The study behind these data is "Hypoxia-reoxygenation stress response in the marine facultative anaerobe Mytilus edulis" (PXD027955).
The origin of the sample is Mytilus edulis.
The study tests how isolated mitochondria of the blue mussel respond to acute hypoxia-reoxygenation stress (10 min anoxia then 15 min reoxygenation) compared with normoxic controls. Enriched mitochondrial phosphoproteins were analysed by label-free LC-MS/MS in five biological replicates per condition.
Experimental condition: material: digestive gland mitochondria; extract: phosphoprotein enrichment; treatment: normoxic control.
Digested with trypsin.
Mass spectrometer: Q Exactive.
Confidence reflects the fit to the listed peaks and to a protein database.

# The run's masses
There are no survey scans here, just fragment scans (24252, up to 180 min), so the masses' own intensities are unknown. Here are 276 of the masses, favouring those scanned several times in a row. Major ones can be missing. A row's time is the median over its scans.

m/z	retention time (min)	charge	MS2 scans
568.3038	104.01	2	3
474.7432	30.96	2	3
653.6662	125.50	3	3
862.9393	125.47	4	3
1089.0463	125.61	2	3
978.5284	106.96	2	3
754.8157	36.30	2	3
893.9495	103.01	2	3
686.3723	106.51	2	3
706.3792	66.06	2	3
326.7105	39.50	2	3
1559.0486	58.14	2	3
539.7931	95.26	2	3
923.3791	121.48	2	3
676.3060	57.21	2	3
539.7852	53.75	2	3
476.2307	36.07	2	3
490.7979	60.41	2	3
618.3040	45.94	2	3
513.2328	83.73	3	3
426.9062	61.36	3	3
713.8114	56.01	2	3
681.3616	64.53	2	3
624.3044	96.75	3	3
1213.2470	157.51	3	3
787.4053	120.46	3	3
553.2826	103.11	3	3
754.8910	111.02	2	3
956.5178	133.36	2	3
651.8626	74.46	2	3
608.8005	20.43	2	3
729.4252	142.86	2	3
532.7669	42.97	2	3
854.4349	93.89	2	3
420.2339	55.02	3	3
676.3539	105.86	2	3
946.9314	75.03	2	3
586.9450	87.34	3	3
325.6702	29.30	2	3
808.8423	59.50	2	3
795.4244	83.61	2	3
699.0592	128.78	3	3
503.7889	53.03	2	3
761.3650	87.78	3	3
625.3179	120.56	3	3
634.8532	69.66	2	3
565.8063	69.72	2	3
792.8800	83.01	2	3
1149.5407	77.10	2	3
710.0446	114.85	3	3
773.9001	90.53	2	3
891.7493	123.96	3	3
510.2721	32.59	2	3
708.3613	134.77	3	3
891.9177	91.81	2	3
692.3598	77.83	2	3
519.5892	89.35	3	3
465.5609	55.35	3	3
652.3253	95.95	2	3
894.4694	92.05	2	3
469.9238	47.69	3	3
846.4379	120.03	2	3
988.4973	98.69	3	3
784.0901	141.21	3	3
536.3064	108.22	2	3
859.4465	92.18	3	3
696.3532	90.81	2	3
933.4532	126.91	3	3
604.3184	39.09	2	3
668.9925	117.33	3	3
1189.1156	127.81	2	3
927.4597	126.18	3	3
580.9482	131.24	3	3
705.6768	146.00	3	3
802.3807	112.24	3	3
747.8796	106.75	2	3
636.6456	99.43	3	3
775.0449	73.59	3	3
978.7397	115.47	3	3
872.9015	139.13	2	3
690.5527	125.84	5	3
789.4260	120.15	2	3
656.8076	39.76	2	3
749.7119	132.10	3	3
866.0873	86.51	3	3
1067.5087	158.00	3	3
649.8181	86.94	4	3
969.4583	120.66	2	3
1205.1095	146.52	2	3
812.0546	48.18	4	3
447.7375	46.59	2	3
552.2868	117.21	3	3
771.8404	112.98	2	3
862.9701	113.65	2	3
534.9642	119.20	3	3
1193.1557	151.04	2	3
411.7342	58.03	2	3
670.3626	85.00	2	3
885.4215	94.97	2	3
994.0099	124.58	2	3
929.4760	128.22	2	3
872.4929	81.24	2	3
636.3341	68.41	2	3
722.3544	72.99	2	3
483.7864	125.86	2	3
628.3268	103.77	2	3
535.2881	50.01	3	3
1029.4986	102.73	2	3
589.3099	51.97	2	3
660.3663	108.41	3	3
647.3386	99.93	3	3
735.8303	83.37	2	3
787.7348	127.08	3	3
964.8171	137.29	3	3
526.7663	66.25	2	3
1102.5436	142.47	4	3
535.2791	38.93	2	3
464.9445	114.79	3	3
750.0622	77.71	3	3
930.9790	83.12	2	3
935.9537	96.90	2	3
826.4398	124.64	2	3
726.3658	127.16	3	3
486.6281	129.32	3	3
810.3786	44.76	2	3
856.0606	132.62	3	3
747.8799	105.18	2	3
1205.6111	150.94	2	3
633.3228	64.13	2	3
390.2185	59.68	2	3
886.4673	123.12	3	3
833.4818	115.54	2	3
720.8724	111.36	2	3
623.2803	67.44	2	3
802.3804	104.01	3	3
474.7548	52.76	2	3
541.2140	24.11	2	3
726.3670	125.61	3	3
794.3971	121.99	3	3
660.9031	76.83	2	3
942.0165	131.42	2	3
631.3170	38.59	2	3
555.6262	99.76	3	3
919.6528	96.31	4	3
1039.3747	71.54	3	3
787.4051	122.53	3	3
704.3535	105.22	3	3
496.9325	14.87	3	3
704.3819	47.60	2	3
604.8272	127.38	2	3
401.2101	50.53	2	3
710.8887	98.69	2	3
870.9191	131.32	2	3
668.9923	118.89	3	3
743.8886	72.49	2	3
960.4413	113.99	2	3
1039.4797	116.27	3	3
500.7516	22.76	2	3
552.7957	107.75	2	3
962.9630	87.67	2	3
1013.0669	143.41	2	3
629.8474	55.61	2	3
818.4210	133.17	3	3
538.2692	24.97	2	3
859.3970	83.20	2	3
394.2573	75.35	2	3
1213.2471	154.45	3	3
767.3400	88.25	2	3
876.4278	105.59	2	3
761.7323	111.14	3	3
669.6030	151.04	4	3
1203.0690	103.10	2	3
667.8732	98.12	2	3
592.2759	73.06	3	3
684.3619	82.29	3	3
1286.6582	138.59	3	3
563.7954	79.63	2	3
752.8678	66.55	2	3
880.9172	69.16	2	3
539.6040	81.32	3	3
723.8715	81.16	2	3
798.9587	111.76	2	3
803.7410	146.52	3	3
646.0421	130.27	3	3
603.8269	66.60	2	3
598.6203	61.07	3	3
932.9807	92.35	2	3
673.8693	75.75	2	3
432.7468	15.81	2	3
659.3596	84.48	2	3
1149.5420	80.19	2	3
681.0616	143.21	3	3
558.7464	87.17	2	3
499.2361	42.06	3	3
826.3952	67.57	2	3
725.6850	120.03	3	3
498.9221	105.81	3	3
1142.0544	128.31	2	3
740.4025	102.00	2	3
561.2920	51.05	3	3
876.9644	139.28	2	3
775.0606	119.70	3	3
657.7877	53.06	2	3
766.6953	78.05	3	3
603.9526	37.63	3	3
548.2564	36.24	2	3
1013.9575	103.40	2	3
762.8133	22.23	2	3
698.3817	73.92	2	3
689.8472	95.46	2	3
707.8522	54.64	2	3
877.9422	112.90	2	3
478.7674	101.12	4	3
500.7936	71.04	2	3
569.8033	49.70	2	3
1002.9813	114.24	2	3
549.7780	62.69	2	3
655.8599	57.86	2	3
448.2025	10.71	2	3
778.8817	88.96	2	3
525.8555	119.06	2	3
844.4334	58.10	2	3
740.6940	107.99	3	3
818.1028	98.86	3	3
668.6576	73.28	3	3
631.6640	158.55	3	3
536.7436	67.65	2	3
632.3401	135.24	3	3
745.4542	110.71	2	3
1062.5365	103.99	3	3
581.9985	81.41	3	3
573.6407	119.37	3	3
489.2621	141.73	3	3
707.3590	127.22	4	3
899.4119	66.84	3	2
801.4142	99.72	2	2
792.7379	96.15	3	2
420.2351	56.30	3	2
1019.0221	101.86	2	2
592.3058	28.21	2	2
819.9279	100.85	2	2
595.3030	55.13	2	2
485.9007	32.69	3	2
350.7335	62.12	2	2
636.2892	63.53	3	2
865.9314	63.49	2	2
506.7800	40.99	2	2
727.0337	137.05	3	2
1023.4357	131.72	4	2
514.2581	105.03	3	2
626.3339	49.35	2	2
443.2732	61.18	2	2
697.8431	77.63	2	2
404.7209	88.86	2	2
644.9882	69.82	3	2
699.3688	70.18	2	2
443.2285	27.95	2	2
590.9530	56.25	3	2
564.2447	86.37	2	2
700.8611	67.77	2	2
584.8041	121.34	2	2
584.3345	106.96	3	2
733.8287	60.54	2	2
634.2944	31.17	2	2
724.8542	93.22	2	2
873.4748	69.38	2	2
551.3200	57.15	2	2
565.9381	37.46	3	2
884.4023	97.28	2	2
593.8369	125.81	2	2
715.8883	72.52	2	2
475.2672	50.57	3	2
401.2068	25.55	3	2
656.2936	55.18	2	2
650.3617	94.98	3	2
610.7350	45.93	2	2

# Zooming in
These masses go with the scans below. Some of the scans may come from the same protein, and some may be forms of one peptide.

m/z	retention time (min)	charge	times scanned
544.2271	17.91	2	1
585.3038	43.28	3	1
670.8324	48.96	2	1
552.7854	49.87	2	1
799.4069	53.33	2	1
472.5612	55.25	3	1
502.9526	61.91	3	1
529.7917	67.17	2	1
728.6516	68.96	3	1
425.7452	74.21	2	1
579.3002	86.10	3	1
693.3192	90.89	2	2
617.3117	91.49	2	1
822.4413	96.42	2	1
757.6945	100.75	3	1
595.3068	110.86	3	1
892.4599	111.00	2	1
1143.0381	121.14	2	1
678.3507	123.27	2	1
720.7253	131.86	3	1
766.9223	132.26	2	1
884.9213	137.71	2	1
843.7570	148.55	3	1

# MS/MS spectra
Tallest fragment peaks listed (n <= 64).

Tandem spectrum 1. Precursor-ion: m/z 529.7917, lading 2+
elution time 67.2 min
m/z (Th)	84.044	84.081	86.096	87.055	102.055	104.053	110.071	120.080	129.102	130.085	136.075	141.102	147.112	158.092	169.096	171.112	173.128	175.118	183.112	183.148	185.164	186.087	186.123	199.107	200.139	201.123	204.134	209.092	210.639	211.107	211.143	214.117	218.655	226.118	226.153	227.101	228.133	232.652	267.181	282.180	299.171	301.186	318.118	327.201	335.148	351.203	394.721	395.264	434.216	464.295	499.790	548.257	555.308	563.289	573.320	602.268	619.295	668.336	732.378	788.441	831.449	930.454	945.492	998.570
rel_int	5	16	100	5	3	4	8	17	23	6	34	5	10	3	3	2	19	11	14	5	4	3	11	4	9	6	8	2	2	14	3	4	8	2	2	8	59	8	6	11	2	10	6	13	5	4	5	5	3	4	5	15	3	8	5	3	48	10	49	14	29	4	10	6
Interpreted peaks: 175.118: y1, 335.148: y2, 434.216: y3, 548.257: y4, 619.295: y5, 732.378: y6, 831.449: y7, 945.492: y8, 228.133: b2, 327.201: b3, 158.092: y1-NH3, 318.118: y2-NH3, 602.268: y5-NH3, 211.107: b2-NH3, 200.139: a2, 186.087: int AN, 186.123: int NV-CO, 214.117: int NV, 299.171: int LAN, 86.096: imm(L/I), 87.055: imm(N)
Peptide call: LNVLANVC[Carbamidomethyl]R (0.99)
Source protein: oxoglutarate dehydrogenase (succinyl-transferring) (MEDL_47223, A0A8S3TLU8)

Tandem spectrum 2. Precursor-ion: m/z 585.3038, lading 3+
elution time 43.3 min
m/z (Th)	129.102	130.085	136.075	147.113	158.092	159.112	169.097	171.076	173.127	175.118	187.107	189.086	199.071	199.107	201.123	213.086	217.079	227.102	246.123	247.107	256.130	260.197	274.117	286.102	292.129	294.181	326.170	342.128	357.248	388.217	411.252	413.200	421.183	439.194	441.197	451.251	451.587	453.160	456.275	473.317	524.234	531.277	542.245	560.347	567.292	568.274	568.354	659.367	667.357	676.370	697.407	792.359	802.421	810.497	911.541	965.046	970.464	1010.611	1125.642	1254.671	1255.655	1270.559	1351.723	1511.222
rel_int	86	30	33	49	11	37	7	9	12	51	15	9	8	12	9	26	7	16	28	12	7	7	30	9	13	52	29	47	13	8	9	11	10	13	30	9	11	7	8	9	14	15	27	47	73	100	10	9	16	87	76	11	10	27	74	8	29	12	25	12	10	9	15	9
Interpreted peaks: 175.118: y1, 473.317: y4, 560.347: y5, 697.407: y6, 810.497: y7, 911.541: y8, 456.275: y8++, 1010.611: y9, 1125.642: y10, 1254.671: y11, 1351.723: y12, 676.370: y12++, 187.107: b2, 158.092: y1-NH3, 667.357: y12-H2O++, 169.097: b2-H2O, 256.130: b3-H2O, 159.112: a2, 342.128: int PED, 441.197: int PEDV, 542.245: int PEDVT
Peptide call: VSSEPEDVTIHSGLKR (0.90)
Source protein: oxoglutarate dehydrogenase (succinyl-transferring) (MEDL_47223, A0A8S3TLU8)

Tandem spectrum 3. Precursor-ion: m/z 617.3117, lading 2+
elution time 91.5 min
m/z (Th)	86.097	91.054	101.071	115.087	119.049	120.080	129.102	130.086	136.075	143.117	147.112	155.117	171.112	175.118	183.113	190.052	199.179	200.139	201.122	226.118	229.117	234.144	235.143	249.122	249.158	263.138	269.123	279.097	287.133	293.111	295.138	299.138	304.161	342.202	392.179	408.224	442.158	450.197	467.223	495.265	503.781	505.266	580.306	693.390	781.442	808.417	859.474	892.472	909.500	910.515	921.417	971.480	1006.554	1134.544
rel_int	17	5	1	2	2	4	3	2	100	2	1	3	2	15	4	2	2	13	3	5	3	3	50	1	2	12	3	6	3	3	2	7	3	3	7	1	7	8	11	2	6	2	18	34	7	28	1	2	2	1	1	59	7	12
Interpreted peaks: 175.118: y1, 304.161: y2, 467.223: y3, 580.306: y4, 693.390: y5, 808.417: y6, 971.480: y7, 1134.544: y8, 263.138: b2, 287.133: y2-NH3, 450.197: y3-NH3, 235.143: a2, 201.122: int DL-CO, 229.117: int DL, 279.097: int YD, 293.111: int YE, 342.202: int DLI, 392.179: int YDL, 442.158: int YYD, 505.266: int YDLI, 86.097: imm(L/I), 136.075: imm(Y)
Peptide call: VYYDLIYER (0.99)
Source protein: oxoglutarate dehydrogenase (succinyl-transferring) (MEDL_47223, A0A8S3TLU8)

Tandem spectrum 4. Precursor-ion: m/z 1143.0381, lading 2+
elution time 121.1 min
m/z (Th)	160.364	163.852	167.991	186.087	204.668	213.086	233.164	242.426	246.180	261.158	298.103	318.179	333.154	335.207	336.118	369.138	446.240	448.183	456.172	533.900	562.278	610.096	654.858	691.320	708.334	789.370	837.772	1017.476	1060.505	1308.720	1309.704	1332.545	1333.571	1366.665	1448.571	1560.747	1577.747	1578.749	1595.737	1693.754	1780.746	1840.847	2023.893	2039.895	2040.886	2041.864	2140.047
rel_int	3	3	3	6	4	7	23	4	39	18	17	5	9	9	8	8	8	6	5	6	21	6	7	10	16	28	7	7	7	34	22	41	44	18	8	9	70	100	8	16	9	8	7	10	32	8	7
Interpreted peaks: 246.180: y2, 562.278: y6, 691.320: y7, 1577.747: y14, 789.370: y14++, 261.158: b2, 318.179: b3, 446.240: b4, 708.334: b6, 2039.895: b18, 233.164: a2, 333.154: int FGQ, 448.183: int GQFD, 1578.749: y14 iso1
Peptide call: LFGQFDPDLERFEEGSGDVK (0.90)
Source protein: oxoglutarate dehydrogenase (succinyl-transferring) (MEDL_47223, A0A8S3TLU8)

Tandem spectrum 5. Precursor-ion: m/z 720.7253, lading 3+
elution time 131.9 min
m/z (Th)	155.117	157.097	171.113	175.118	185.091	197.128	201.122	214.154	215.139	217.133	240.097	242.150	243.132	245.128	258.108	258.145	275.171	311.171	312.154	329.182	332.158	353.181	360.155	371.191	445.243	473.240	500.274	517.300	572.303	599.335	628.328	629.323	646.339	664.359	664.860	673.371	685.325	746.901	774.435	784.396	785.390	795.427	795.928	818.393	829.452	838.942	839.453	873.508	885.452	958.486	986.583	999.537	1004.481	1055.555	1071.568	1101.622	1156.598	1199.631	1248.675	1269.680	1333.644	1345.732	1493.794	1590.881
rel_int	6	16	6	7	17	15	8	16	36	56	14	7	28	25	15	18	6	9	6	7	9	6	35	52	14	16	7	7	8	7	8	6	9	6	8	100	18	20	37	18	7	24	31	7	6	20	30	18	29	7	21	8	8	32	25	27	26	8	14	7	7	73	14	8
Interpreted peaks: 275.171: y2, 517.300: y4, 646.339: y5, 774.435: y6, 873.508: y7, 986.583: y8, 1101.622: y9, 1248.675: y10, 1345.732: y11, 673.371: y11++, 746.901: y12++, 795.427: y13++, 838.942: y14++, 243.132: b2, 371.191: b3, 258.145: y2-NH3, 500.274: y4-NH3, 628.328: y5-H2O, 629.323: y5-NH3, 664.359: y11-H2O++, 664.860: y11-NH3++, 353.181: b3-H2O, 215.139: a2, 157.097: int SP-CO, 185.091: int SP, 201.122: int IS, 214.154: int QI-CO, 217.133: int PF-CO, 240.097: int EQ-H2O, 242.150: int QI, 245.128: int PF, 258.108: int EQ, 311.171: int QIS-H2O, 329.182: int QIS, 332.158: int SPF, 360.155: int PFD, 445.243: int ISPF, 473.240: int PFDL, 572.303: int PFDLV, 795.928: y13++ iso1
Peptide call: IEQISPFPFDLVKEEIQK (0.99)
Source protein: oxoglutarate dehydrogenase (succinyl-transferring) (MEDL_47223, A0A8S3TLU8)

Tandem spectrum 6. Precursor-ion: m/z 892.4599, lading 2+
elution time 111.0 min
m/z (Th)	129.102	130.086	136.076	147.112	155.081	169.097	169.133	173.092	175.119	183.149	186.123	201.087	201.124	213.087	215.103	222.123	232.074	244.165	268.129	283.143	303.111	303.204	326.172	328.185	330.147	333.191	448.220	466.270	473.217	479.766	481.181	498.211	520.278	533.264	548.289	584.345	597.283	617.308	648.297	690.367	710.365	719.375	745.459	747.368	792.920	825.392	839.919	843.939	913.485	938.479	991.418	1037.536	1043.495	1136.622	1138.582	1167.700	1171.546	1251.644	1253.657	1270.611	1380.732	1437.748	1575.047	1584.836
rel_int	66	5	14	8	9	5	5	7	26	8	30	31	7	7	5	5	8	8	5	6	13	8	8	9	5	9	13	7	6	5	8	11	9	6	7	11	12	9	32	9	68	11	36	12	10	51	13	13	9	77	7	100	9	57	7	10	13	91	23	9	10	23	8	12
Interpreted peaks: 175.119: y1, 498.211: y3, 597.283: y4, 710.365: y5, 825.392: y6, 938.479: y7, 1037.536: y8, 1136.622: y9, 1251.644: y10, 690.367: y11++, 201.087: b2, 533.264: b5, 648.297: b6, 747.368: b7, 481.181: y3-NH3, 617.308: y10-H2O++, 330.147: b3-H2O, 173.092: a2, 719.375: a7, 186.123: int GK, 215.103: int DV, 328.185: int VID, 333.191: int FGK, 448.220: int FGKD, 136.076: imm(Y)
Peptide call: AEFGKDVVIDLVC[Carbamidomethyl]YR (0.99)
Source protein: oxoglutarate dehydrogenase (succinyl-transferring) (MEDL_47223, A0A8S3TLU8)

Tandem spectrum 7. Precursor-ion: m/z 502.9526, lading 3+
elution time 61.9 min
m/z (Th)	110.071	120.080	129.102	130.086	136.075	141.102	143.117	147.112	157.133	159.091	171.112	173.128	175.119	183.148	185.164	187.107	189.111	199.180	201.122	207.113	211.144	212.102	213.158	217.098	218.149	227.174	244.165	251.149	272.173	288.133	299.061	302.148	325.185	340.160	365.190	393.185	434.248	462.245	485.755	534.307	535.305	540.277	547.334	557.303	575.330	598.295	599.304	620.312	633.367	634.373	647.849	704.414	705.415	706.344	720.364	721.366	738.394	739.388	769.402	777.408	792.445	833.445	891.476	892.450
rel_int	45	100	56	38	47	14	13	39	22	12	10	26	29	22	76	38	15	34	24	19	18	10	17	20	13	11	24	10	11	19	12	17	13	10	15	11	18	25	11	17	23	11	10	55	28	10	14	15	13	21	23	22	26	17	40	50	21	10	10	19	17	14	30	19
Interpreted peaks: 147.112: y1, 218.149: y2, 557.303: y5, 720.364: y6, 833.445: y7, 485.755: y8++, 647.849: y11++, 213.158: b2, 129.102: y1-H2O, 130.086: y1-NH3, 201.122: y2-NH3, 540.277: y5-NH3, 185.164: a2, 325.185: int PLN, 340.160: int PNQ, 365.190: int LNH, 462.245: int PLNH, 575.330: int PLNHL, 738.394: int PLNHLY, 110.071: imm(H), 136.075: imm(Y)
Peptide call: IVPLNHLYPNQAK (0.99)
Source protein: oxoglutarate dehydrogenase (succinyl-transferring) (MEDL_47223, A0A8S3TLU8)

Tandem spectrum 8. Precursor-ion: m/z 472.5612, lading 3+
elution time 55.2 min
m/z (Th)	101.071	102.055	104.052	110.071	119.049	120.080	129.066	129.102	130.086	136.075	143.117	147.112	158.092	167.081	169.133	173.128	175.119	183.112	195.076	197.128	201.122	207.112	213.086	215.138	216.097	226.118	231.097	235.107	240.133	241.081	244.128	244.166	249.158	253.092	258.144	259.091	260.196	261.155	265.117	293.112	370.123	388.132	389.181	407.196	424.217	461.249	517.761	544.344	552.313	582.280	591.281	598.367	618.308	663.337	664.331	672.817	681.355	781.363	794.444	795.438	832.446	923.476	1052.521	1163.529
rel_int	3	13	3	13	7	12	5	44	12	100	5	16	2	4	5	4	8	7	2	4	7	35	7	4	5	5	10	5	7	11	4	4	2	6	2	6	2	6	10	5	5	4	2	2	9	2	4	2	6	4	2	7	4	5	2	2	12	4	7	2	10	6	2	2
Interpreted peaks: 147.112: y1, 261.155: y2, 424.217: y3, 552.313: y4, 681.355: y5, 794.444: y6, 923.476: y7, 1052.521: y8, 591.281: y9++, 672.817: y10++, 235.107: b2, 129.102: y1-H2O, 130.086: y1-NH3, 244.128: y2-NH3, 407.196: y3-NH3, 663.337: y5-H2O, 664.331: y5-NH3, 517.761: y8-H2O++, 582.280: y9-H2O++, 207.112: a2, 231.097: int EE-CO, 240.133: int EK-H2O, 241.081: int EE-H2O, 258.144: int EK, 259.091: int EE, 265.117: int YE-CO, 293.112: int YE, 370.123: int EEE-H2O, 388.132: int EEE, 102.055: imm(E), 136.075: imm(Y)
Peptide call: AYEEEIEKYNK (0.99)
Source protein: oxoglutarate dehydrogenase (succinyl-transferring) (MEDL_47223, A0A8S3TLU8)

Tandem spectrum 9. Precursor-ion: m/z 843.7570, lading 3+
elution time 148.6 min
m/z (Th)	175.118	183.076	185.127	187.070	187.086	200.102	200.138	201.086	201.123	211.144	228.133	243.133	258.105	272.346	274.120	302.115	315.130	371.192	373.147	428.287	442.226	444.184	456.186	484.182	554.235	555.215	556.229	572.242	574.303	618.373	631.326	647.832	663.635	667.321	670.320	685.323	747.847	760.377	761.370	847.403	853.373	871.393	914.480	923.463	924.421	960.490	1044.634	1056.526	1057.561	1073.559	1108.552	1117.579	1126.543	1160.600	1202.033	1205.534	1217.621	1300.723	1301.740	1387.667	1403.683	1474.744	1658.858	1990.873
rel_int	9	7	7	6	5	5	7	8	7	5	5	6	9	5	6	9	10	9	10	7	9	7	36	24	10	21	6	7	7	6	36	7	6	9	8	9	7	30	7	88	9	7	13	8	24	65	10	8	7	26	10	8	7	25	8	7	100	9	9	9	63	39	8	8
Interpreted peaks: 175.118: y1, 574.303: y4, 631.326: y5, 760.377: y6, 847.403: y7, 960.490: y8, 1073.559: y9, 1160.600: y10, 1217.621: y11, 1403.683: y12, 1474.744: y13, 1658.858: y15, 200.102: b2, 315.130: b3, 572.242: b5, 685.323: b6, 871.393: b8, 1126.543: b11, 1056.526: y9-NH3, 183.076: b2-NH3, 484.182: b4-NH3, 554.235: b5-H2O, 555.215: b5-NH3, 667.321: b6-H2O, 853.373: b8-H2O, 924.421: b9-H2O, 1108.552: b11-H2O, 185.127: int AL, 187.070: int AD, 201.086: int EA, 201.123: int SL, 258.105: int GEA, 302.115: int DW, 371.192: int ALGE, 373.147: int ADW, 444.184: int ADWA
Peptide call: QADWALGEALAWGSLLSEGYHVR (0.99)
Source protein: oxoglutarate dehydrogenase (succinyl-transferring) (MEDL_47223, A0A8S3TLU8)

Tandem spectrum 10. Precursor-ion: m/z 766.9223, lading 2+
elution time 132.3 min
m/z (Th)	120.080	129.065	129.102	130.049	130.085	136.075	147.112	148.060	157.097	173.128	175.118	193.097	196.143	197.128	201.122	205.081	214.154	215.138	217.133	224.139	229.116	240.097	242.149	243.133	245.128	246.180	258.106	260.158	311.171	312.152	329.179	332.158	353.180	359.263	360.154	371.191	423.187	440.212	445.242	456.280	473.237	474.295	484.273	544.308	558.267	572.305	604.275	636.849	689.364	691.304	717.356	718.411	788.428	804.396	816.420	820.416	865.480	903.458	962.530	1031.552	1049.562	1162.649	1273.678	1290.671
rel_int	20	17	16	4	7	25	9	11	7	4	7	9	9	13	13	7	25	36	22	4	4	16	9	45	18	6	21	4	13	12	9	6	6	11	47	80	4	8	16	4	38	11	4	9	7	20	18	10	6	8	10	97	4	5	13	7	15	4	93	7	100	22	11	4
Compared with scan 5, the neutral mass is about 627.32 Da lighter. Recurring here: that scan's b2 and b3. Moved by the same mass: scan 5's y6 to 147.112 (y1 here), y7 to 246.180 (y2 here), y8 to 359.263 (y3 here), y9 to 474.295 (y4 here), y11 to 718.411 (y6 here).
Interpreted peaks: 147.112: y1, 246.180: y2, 359.263: y3, 474.295: y4, 718.411: y6, 865.480: y7, 962.530: y8, 1049.562: y9, 1162.649: y10, 243.133: b2, 371.191: b3, 484.273: b4, 129.102: y1-H2O, 130.085: y1-NH3, 456.280: y4-H2O, 1031.552: y9-H2O, 1273.678: y11-NH3, 636.849: y11-H2O++, 353.180: b3-H2O, 215.138: a2, 173.128: int IS-CO, 201.122: int IS, 214.154: int QI-CO, 217.133: int PF-CO, 229.116: int DL, 240.097: int EQ-H2O, 242.149: int QI, 245.128: int PF, 258.106: int EQ, 311.171: int QIS-H2O, 329.179: int QIS, 332.158: int SPF, 360.154: int PFD, 445.242: int ISPF, 473.237: int PFDL, 572.305: int PFDLV, 604.275: int PFPFD, 717.356: int PFPFDL, 120.080: imm(F)
Peptide call: IEQISPFPFDLVK (0.99)
Source protein: oxoglutarate dehydrogenase (succinyl-transferring) (MEDL_47223, A0A8S3TLU8)

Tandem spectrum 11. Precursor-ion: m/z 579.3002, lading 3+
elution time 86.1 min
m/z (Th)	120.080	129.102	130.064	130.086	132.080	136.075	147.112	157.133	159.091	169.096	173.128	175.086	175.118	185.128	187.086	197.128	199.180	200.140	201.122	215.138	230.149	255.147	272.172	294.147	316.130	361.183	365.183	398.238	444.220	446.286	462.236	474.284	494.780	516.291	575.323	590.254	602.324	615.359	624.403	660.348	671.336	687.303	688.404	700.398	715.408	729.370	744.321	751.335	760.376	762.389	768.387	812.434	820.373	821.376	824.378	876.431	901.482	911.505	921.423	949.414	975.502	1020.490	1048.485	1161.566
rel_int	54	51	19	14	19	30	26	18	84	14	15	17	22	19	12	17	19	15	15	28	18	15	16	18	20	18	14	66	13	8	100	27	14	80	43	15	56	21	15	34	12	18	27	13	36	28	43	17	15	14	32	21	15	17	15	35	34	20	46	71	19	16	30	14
Interpreted peaks: 147.112: y1, 294.147: y2, 365.183: y3, 462.236: y4, 575.323: y5, 688.404: y6, 474.284: b4, 660.348: b6, 820.373: b7, 949.414: b8, 1048.485: b9, 1161.566: b10, 129.102: y1-H2O, 130.086: y1-NH3, 230.149: y2-CH4SO, 398.238: y4-CH4SO, 624.403: y6-CH4SO, 446.286: a4, 921.423: a8, 1020.490: a9, 316.130: int PAM[Oxidation], 120.080: imm(F)
Peptide call: RFGLEGC[Carbamidomethyl]EVLIPAM[Oxidation]K (0.99)
Source protein: oxoglutarate dehydrogenase (succinyl-transferring) (MEDL_47223, A0A8S3TLU8)

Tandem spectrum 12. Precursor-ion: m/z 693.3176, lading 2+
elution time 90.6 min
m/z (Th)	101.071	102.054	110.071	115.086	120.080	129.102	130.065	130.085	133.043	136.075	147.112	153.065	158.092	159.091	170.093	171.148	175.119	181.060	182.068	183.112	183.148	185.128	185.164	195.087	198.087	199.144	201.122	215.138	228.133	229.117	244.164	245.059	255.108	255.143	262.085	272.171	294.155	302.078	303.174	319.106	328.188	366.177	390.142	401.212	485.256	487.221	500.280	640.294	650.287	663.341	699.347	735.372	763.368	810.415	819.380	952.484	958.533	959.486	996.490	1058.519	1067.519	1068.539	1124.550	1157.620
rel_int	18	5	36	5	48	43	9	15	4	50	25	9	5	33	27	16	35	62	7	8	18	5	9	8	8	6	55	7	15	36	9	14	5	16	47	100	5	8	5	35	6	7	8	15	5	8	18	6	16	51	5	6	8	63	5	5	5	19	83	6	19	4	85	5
Interpreted peaks: 175.119: y1, 272.171: y2, 401.212: y3, 500.280: y4, 663.341: y5, 810.415: y6, 996.490: y7, 1067.519: y8, 1124.550: y9, 262.085: b2, 319.106: b3, 390.142: b4, 158.092: y1-NH3, 255.143: y2-NH3, 198.087: b2-CH4SO, 245.059: b2-NH3, 255.108: b3-CH4SO, 302.078: b3-NH3, 201.122: int VE-CO, 229.117: int VE, 102.054: imm(E), 120.080: imm(F), 136.075: imm(Y), 159.091: imm(W)
Peptide call: NM[Oxidation]GAWFYVEPR (0.99)
Source protein: oxoglutarate dehydrogenase (succinyl-transferring) (MEDL_47223, A0A8S3TLU8)

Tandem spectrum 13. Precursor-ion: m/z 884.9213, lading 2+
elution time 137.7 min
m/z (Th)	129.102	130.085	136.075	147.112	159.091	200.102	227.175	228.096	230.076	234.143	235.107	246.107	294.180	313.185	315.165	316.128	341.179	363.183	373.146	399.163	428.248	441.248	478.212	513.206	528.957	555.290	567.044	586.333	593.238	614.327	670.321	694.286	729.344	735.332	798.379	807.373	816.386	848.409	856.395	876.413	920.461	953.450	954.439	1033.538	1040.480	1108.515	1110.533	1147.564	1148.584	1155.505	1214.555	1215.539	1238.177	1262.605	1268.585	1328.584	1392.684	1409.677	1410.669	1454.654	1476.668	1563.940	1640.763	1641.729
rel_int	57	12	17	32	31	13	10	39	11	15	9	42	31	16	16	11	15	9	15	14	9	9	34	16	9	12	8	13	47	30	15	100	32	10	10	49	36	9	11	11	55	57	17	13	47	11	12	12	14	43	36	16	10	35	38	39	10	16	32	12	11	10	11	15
Interpreted peaks: 147.112: y1, 294.180: y2, 441.248: y3, 555.290: y4, 670.321: y5, 856.395: y6, 953.450: y7, 1040.480: y8, 1155.505: y9, 1268.585: y10, 315.165: b3, 614.327: b5, 816.386: b7, 1328.584: b11, 129.102: y1-H2O, 130.085: y1-NH3, 798.379: b7-H2O, 586.333: a5, 373.146: int GEW, 399.163: int PWD, 513.206: int PWDN, 159.091: imm(W)
Peptide call: KGEWLDSPWDNFFK (0.99)
Source protein: oxoglutarate dehydrogenase (succinyl-transferring) (MEDL_47223, A0A8S3TLU8)
Probable second peptide in the scan: SGTIFDNILITDDESK, charge 2, m/z 884.44; its peaks: 234.143: y2, 246.107: b3, 363.183: y3, 478.212: y4, 593.238: y5, 694.286: y6, 735.332: b7, 807.373: y7, 848.409: b8, 1033.538: y9, 1262.605: y11, 1409.677: y12

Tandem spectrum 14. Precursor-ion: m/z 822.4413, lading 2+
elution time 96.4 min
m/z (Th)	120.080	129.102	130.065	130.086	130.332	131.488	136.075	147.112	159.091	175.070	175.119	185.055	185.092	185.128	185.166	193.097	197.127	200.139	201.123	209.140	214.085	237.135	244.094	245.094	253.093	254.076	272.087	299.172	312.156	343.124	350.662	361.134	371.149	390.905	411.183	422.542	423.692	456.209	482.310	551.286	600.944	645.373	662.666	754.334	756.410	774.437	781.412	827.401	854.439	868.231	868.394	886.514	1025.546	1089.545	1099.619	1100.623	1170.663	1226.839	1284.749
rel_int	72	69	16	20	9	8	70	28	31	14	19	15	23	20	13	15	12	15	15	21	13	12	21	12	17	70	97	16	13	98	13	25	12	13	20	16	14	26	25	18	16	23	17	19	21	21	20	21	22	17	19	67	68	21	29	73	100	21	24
Interpreted peaks: 147.112: y1, 482.310: y4, 645.373: y5, 886.514: y7, 1099.619: y9, 1170.663: y10, 361.134: b4, 129.102: y1-H2O, 130.086: y1-NH3, 756.410: y6-NH3, 185.055: b2-H2O, 272.087: b3-H2O, 343.124: b4-H2O, 456.209: b5-H2O, 854.439: b9-NH3, 175.070: a2, 185.128: int AL, 209.140: int HV-CO, 237.135: int HV, 299.172: int LAN, 136.075: imm(Y)
Peptide call: DSSALANVLQYHVVK (0.99)
Source protein: FAS1 domain-containing protein (MEDL_61336, A0A8S3UVK6)

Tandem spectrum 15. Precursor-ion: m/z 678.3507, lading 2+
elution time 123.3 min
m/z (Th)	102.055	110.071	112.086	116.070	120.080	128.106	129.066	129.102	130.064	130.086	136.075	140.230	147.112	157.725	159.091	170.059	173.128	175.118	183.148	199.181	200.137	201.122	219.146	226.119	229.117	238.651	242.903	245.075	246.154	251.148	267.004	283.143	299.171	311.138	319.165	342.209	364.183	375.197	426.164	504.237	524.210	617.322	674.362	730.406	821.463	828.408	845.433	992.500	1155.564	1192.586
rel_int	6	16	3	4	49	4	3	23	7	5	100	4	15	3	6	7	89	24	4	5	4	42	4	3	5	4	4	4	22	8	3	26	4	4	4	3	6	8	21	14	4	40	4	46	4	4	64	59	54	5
Interpreted peaks: 175.118: y1, 246.154: y2, 375.197: y3, 504.237: y4, 617.322: y5, 730.406: y6, 845.433: y7, 992.500: y8, 1155.564: y9, 201.122: b2, 364.183: b3, 828.408: y7-NH3, 173.128: a2, 229.117: int DI, 283.143: int YF-CO, 311.138: int YF, 426.164: int YFD, 102.055: imm(E), 112.086: imm(R-NH3), 120.080: imm(F), 136.075: imm(Y)
Peptide call: SIYFDILEEAR (0.90)
Source protein: BCS1 (MEDL_54450, A0A8S3U941)

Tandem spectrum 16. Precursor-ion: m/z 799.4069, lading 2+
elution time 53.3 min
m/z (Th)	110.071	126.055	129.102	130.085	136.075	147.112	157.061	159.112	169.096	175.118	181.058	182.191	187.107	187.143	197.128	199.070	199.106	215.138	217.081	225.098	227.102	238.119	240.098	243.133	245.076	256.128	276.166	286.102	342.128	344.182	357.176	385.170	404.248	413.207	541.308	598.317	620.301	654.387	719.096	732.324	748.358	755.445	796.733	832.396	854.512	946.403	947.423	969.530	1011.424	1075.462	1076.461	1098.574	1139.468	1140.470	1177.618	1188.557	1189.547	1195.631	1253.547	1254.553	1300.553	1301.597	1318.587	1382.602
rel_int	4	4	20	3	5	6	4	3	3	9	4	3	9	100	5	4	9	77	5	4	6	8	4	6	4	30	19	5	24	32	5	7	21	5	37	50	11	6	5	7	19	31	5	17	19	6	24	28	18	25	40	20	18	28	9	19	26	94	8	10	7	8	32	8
Against scan 2, the neutral mass is about 156.09 Da lighter. Shared peaks include that scan's b2. Moved by the same mass: scan 2's y5 to 404.248 (y4 here), y6 to 541.308 (y5 here), y8 to 755.445 (y7 here), y9 to 854.512 (y8 here), y10 to 969.530 (y9 here).
Interpreted peaks: 147.112: y1, 404.248: y4, 541.308: y5, 654.387: y6, 755.445: y7, 854.512: y8, 969.530: y9, 1098.574: y10, 1195.631: y11, 598.317: y11++, 187.107: b2, 129.102: y1-H2O, 130.085: y1-NH3, 1177.618: y11-H2O, 169.096: b2-H2O, 256.128: b3-H2O, 385.170: b4-H2O, 159.112: a2, 342.128: int PED, 110.071: imm(H)
Peptide call: VSSEPEDVTIHSGLK (0.99)
Source protein: oxoglutarate dehydrogenase (succinyl-transferring) (MEDL_47223, A0A8S3TLU8)

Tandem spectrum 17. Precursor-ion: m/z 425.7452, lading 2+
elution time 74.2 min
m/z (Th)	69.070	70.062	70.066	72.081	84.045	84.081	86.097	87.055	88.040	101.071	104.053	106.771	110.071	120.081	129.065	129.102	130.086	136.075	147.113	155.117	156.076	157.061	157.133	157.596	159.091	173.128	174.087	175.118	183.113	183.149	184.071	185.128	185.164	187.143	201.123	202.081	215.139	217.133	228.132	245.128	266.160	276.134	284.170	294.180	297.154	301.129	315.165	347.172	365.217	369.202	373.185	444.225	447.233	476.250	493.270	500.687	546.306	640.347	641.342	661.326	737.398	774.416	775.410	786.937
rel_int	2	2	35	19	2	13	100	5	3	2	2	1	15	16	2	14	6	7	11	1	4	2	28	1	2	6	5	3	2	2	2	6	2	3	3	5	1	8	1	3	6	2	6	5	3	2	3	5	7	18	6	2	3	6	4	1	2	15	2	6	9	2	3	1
Interpreted peaks: 147.113: y1, 294.180: y2, 365.217: y3, 493.270: y4, 640.347: y5, 737.398: y6, 369.202: y6++, 129.102: y1-H2O, 130.086: y1-NH3, 476.250: y4-NH3, 183.149: a2, 217.133: int PF-CO, 245.128: int PF, 276.134: int FQ, 347.172: int FQA, 373.185: int PFQ, 444.225: int PFQA, 70.066: imm(P), 84.045: imm(Q-NH3), 84.081: imm(K-NH3), 86.097: imm(L/I), 101.071: imm(Q), 120.081: imm(F)
Peptide call: LPFQAFK (0.99)
Source protein: TDRD1_4_6_7 (MEDL_51101, A0A8S3TYJ0)

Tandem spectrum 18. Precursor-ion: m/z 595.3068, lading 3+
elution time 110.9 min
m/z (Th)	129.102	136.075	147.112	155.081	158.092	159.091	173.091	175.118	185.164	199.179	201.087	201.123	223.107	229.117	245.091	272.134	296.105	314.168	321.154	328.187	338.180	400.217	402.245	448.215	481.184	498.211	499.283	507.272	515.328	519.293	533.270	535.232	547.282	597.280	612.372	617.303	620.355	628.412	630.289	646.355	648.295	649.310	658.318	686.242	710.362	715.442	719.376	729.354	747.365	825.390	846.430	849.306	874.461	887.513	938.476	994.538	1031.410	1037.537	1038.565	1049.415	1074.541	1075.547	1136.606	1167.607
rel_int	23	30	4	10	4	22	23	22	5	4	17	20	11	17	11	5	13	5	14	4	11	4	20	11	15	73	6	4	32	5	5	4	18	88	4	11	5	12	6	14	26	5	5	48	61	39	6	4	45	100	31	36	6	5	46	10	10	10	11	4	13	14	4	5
The same neutral mass as scan 6, at another charge and at about the same time. Recurring here: that scan's y1, y3, y4, y5, y6, y7, y8 and y9.
Interpreted peaks: 175.118: y1, 338.180: y2, 498.211: y3, 597.280: y4, 710.362: y5, 825.390: y6, 938.476: y7, 1037.537: y8, 1136.606: y9, 201.087: b2, 533.270: b5, 648.295: b6, 747.365: b7, 846.430: b8, 1074.541: b10, 158.092: y1-NH3, 321.154: y2-NH3, 481.184: y3-NH3, 630.289: b6-H2O, 729.354: b7-H2O, 173.091: a2, 201.123: int ID-CO, 229.117: int ID, 314.168: int DVV, 328.187: int VID, 400.217: int GKDV, 448.215: int FGKD, 136.075: imm(Y), 1075.547: b10 iso1
Peptide call: AEFGKDVVIDLVC[Carbamidomethyl]YR (0.99)
Source protein: oxoglutarate dehydrogenase (succinyl-transferring) (MEDL_47223, A0A8S3TLU8)

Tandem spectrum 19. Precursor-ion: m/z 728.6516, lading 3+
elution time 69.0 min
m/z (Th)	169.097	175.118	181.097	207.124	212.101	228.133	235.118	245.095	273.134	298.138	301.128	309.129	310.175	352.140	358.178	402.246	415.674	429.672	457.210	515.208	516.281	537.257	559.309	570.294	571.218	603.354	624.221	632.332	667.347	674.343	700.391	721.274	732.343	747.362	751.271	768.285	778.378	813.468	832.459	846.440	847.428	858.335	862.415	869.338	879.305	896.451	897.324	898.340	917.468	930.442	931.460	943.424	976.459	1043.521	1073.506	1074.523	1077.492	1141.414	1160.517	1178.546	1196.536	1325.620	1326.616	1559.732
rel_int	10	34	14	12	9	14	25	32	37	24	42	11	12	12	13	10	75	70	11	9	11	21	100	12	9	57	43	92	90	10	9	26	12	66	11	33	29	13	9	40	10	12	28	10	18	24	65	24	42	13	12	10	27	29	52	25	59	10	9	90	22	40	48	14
Interpreted peaks: 310.175: y2, 457.210: y3, 570.294: y4, 667.347: y5, 896.451: y7, 1043.521: y8, 309.129: b3, 768.285: b7, 897.324: b8, 1141.414: b10, 571.218: b10++, 778.378: y6-NH3, 869.338: a8
Peptide call: NGHNETDEPM[Oxidation]FTQPLM[Oxidation]YK (0.99)
Source protein: oxoglutarate dehydrogenase (succinyl-transferring) (MEDL_47223, A0A8S3TLU8)
Probable second peptide in the scan: HYC[Carbamidomethyl]YPHFTC[Carbamidomethyl]AVDTENIR, charge 3, m/z 728.32; its peaks: 175.118: y1, 301.128: b2, 402.246: y3, 624.221: b4, 632.332: y5, 721.274: b5, 747.362: y6, 858.335: b6, 917.468: y8, 1077.492: y9, 1178.546: y10

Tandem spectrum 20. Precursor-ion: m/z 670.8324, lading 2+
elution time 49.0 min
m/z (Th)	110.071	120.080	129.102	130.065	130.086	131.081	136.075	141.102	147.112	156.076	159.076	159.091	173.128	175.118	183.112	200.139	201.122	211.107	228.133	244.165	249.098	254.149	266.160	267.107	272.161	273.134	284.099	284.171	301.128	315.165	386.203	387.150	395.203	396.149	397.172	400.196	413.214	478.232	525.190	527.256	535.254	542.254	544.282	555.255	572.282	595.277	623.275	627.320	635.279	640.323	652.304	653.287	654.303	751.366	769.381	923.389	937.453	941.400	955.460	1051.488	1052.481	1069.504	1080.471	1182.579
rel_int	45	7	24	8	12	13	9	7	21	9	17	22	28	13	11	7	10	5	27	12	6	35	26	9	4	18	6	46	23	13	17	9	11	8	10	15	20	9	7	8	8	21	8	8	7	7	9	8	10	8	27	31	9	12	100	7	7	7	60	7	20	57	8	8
Interpreted peaks: 147.112: y1, 284.171: y2, 413.214: y3, 542.254: y4, 769.381: y6, 955.460: y7, 478.232: y7++, 1069.504: y8, 535.254: y8++, 1182.579: y9, 159.076: b2, 272.161: b3, 386.203: b4, 572.282: b5, 129.102: y1-H2O, 130.086: y1-NH3, 266.160: y2-H2O, 395.203: y3-H2O, 652.304: y5-H2O, 653.287: y5-NH3, 751.366: y6-H2O, 937.453: y7-H2O, 1051.488: y8-H2O, 1052.481: y8-NH3, 254.149: b3-H2O, 555.255: b5-NH3, 131.081: a2, 244.165: a3, 544.282: a5, 173.128: int SI-CO, 183.112: int SI-H2O, 200.139: int IN-CO, 201.122: int SI, 228.133: int IN, 249.098: int EH-H2O, 267.107: int EH, 273.134: int NW-CO, 301.128: int NW, 315.165: int SIN, 387.150: int QEE, 396.149: int EEH, 400.196: int NWV, 110.071: imm(H), 159.091: imm(W)
Peptide call: ASINWVQEEHK (0.99)
Source protein: oxoglutarate dehydrogenase (succinyl-transferring) (MEDL_47223, A0A8S3TLU8)

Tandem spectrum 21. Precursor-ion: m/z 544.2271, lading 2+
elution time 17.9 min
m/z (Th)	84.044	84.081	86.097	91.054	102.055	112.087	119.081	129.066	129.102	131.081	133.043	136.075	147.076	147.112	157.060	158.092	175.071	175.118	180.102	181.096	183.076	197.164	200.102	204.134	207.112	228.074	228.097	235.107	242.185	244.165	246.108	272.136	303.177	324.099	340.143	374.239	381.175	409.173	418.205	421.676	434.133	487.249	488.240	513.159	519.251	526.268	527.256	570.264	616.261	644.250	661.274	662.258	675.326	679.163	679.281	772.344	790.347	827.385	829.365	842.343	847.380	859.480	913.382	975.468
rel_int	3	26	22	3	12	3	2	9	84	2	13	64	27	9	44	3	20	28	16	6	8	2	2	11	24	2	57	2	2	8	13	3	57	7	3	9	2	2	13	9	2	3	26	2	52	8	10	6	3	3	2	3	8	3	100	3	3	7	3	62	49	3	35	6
Interpreted peaks: 175.118: y1, 303.177: y3, 418.205: y4, 519.251: y5, 679.281: y6, 340.143: y6++, 842.343: y7, 421.676: y7++, 913.382: y8, 175.071: b2, 246.108: b3, 409.173: b4, 158.092: y1-NH3, 661.274: y6-H2O, 662.258: y6-NH3, 157.060: b2-H2O, 228.097: b3-H2O, 147.076: a2, 381.175: a4, 129.066: int GA, 207.112: int AY-CO, 235.107: int AY, 324.099: int YC[Carbamidomethyl], 434.133: int C[Carbamidomethyl]TDG, 112.087: imm(R-NH3), 133.043: imm(C(cam)), 136.075: imm(Y)
Peptide call: SSAYC[Carbamidomethyl]TDGAR (0.99)
Source protein: oxoglutarate dehydrogenase (succinyl-transferring) (MEDL_47223, A0A8S3TLU8)

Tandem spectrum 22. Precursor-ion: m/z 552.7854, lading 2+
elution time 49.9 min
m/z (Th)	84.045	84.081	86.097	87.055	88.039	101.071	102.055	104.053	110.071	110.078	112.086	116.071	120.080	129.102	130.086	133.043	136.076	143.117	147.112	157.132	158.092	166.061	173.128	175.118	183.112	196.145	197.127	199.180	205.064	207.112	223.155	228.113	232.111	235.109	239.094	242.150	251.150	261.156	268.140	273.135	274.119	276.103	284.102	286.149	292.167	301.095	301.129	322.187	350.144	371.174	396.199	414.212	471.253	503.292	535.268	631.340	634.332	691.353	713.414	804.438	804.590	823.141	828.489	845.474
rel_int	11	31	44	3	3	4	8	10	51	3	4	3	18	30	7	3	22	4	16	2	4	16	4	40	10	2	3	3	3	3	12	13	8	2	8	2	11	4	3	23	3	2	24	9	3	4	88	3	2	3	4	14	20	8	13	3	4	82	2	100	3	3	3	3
Interpreted peaks: 175.118: y1, 503.292: y4, 634.332: y5, 691.353: y6, 804.438: y7, 471.253: y8++, 301.129: b2, 414.212: b3, 158.092: y1-NH3, 286.149: y2-NH3, 396.199: b3-H2O, 273.135: a2, 223.155: int HL-CO, 242.150: int IQ, 251.150: int HL, 276.103: int GMS, 84.045: imm(Q-NH3), 86.097: imm(L/I), 101.071: imm(Q), 104.053: imm(M), 110.071: imm(H), 112.086: imm(R-NH3), 136.076: imm(Y)
Peptide call: YHLGMSIQR (0.99)
Source protein: oxoglutarate dehydrogenase (succinyl-transferring) (MEDL_47223, A0A8S3TLU8)

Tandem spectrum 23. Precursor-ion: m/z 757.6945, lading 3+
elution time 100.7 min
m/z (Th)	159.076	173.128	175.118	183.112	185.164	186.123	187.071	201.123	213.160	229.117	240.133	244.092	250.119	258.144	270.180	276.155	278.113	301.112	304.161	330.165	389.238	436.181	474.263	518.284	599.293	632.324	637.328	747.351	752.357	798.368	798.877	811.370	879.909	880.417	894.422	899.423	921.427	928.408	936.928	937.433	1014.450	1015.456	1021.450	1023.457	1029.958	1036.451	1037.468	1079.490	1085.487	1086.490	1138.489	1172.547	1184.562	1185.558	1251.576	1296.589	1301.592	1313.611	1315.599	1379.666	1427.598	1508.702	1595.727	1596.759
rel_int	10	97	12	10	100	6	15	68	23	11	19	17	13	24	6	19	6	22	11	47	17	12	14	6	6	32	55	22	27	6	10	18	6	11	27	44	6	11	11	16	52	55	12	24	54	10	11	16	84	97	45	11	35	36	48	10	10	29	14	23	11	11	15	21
Interpreted peaks: 276.155: y2, 389.238: y3, 518.284: y4, 632.324: y5, 747.351: y6, 894.422: y7, 1023.457: y8, 1138.489: y9, 1251.576: y10, 1379.666: y11, 1508.702: y12, 1595.727: y13, 798.368: y13++, 879.909: y14++, 936.928: y15++, 1029.958: y17++, 1079.490: y18++, 213.160: b2, 270.180: b3, 258.144: y2-H2O, 928.408: y15-NH3++, 1021.450: y17-NH3++, 811.370: b14-H2O++, 185.164: a2, 301.112: int GEN, 880.417: y14++ iso1, 937.433: y15++ iso1
Peptide call: LVGENYSEKLDEFDNELEK (0.99)
Source protein: TDRD1_4_6_7 (MEDL_51101, A0A8S3TYJ0)

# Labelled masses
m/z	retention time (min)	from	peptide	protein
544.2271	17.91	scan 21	SSAYC[Carbamidomethyl]TDGAR	oxoglutarate dehydrogenase (succinyl-transferring) (A0A8S3TLU8)
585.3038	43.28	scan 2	VSSEPEDVTIHSGLKR	oxoglutarate dehydrogenase (succinyl-transferring) (A0A8S3TLU8)
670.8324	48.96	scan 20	ASINWVQEEHK	oxoglutarate dehydrogenase (succinyl-transferring) (A0A8S3TLU8)
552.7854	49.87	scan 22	YHLGMSIQR	oxoglutarate dehydrogenase (succinyl-transferring) (A0A8S3TLU8)
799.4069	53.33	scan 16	VSSEPEDVTIHSGLK	oxoglutarate dehydrogenase (succinyl-transferring) (A0A8S3TLU8)
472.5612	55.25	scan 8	AYEEEIEKYNK	oxoglutarate dehydrogenase (succinyl-transferring) (A0A8S3TLU8)
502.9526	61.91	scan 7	IVPLNHLYPNQAK	oxoglutarate dehydrogenase (succinyl-transferring) (A0A8S3TLU8)
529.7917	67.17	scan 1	LNVLANVC[Carbamidomethyl]R	oxoglutarate dehydrogenase (succinyl-transferring) (A0A8S3TLU8)
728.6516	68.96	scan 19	NGHNETDEPM[Oxidation]FTQPLM[Oxidation]YK	oxoglutarate dehydrogenase (succinyl-transferring) (A0A8S3TLU8)
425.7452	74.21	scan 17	LPFQAFK	TDRD1_4_6_7 (A0A8S3TYJ0)
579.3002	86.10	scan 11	RFGLEGC[Carbamidomethyl]EVLIPAM[Oxidation]K	oxoglutarate dehydrogenase (succinyl-transferring) (A0A8S3TLU8)
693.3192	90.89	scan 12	NM[Oxidation]GAWFYVEPR	oxoglutarate dehydrogenase (succinyl-transferring) (A0A8S3TLU8)
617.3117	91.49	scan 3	VYYDLIYER	oxoglutarate dehydrogenase (succinyl-transferring) (A0A8S3TLU8)
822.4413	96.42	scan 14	DSSALANVLQYHVVK	FAS1 domain-containing protein (A0A8S3UVK6)
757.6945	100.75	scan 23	LVGENYSEKLDEFDNELEK	TDRD1_4_6_7 (A0A8S3TYJ0)
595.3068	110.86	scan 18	AEFGKDVVIDLVC[Carbamidomethyl]YR	oxoglutarate dehydrogenase (succinyl-transferring) (A0A8S3TLU8)
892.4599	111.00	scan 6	AEFGKDVVIDLVC[Carbamidomethyl]YR	oxoglutarate dehydrogenase (succinyl-transferring) (A0A8S3TLU8)
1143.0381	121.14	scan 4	LFGQFDPDLERFEEGSGDVK	oxoglutarate dehydrogenase (succinyl-transferring) (A0A8S3TLU8)
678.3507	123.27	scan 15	SIYFDILEEAR	BCS1 (A0A8S3U941)
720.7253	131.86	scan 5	IEQISPFPFDLVKEEIQK	oxoglutarate dehydrogenase (succinyl-transferring) (A0A8S3TLU8)
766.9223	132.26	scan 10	IEQISPFPFDLVK	oxoglutarate dehydrogenase (succinyl-transferring) (A0A8S3TLU8)
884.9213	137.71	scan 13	KGEWLDSPWDNFFK	oxoglutarate dehydrogenase (succinyl-transferring) (A0A8S3TLU8)
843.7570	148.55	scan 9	QADWALGEALAWGSLLSEGYHVR	oxoglutarate dehydrogenase (succinyl-transferring) (A0A8S3TLU8)

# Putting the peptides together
- Scans 1, 2, 3, 4, 5, 6, 7, 8, 9, 10, 11, 12, 13, 16, 18, 19, 20, 21 and 22: 18 peptides of oxoglutarate dehydrogenase (succinyl-transferring) (MEDL_47223, A0A8S3TLU8). These scans cover residues 31-45, 69-77, 83-111, 211-220, 249-263, 265-282, 308-318, 332-345, 375-390, 403-425, 453-465, 660-668, 682-699 and 703-724 of its 774 residues.
- Scans 17 and 23: 2 peptides of TDRD1_4_6_7 (MEDL_51101, A0A8S3TYJ0). These scans cover residues 339-357 and 775-781 of its 858 residues.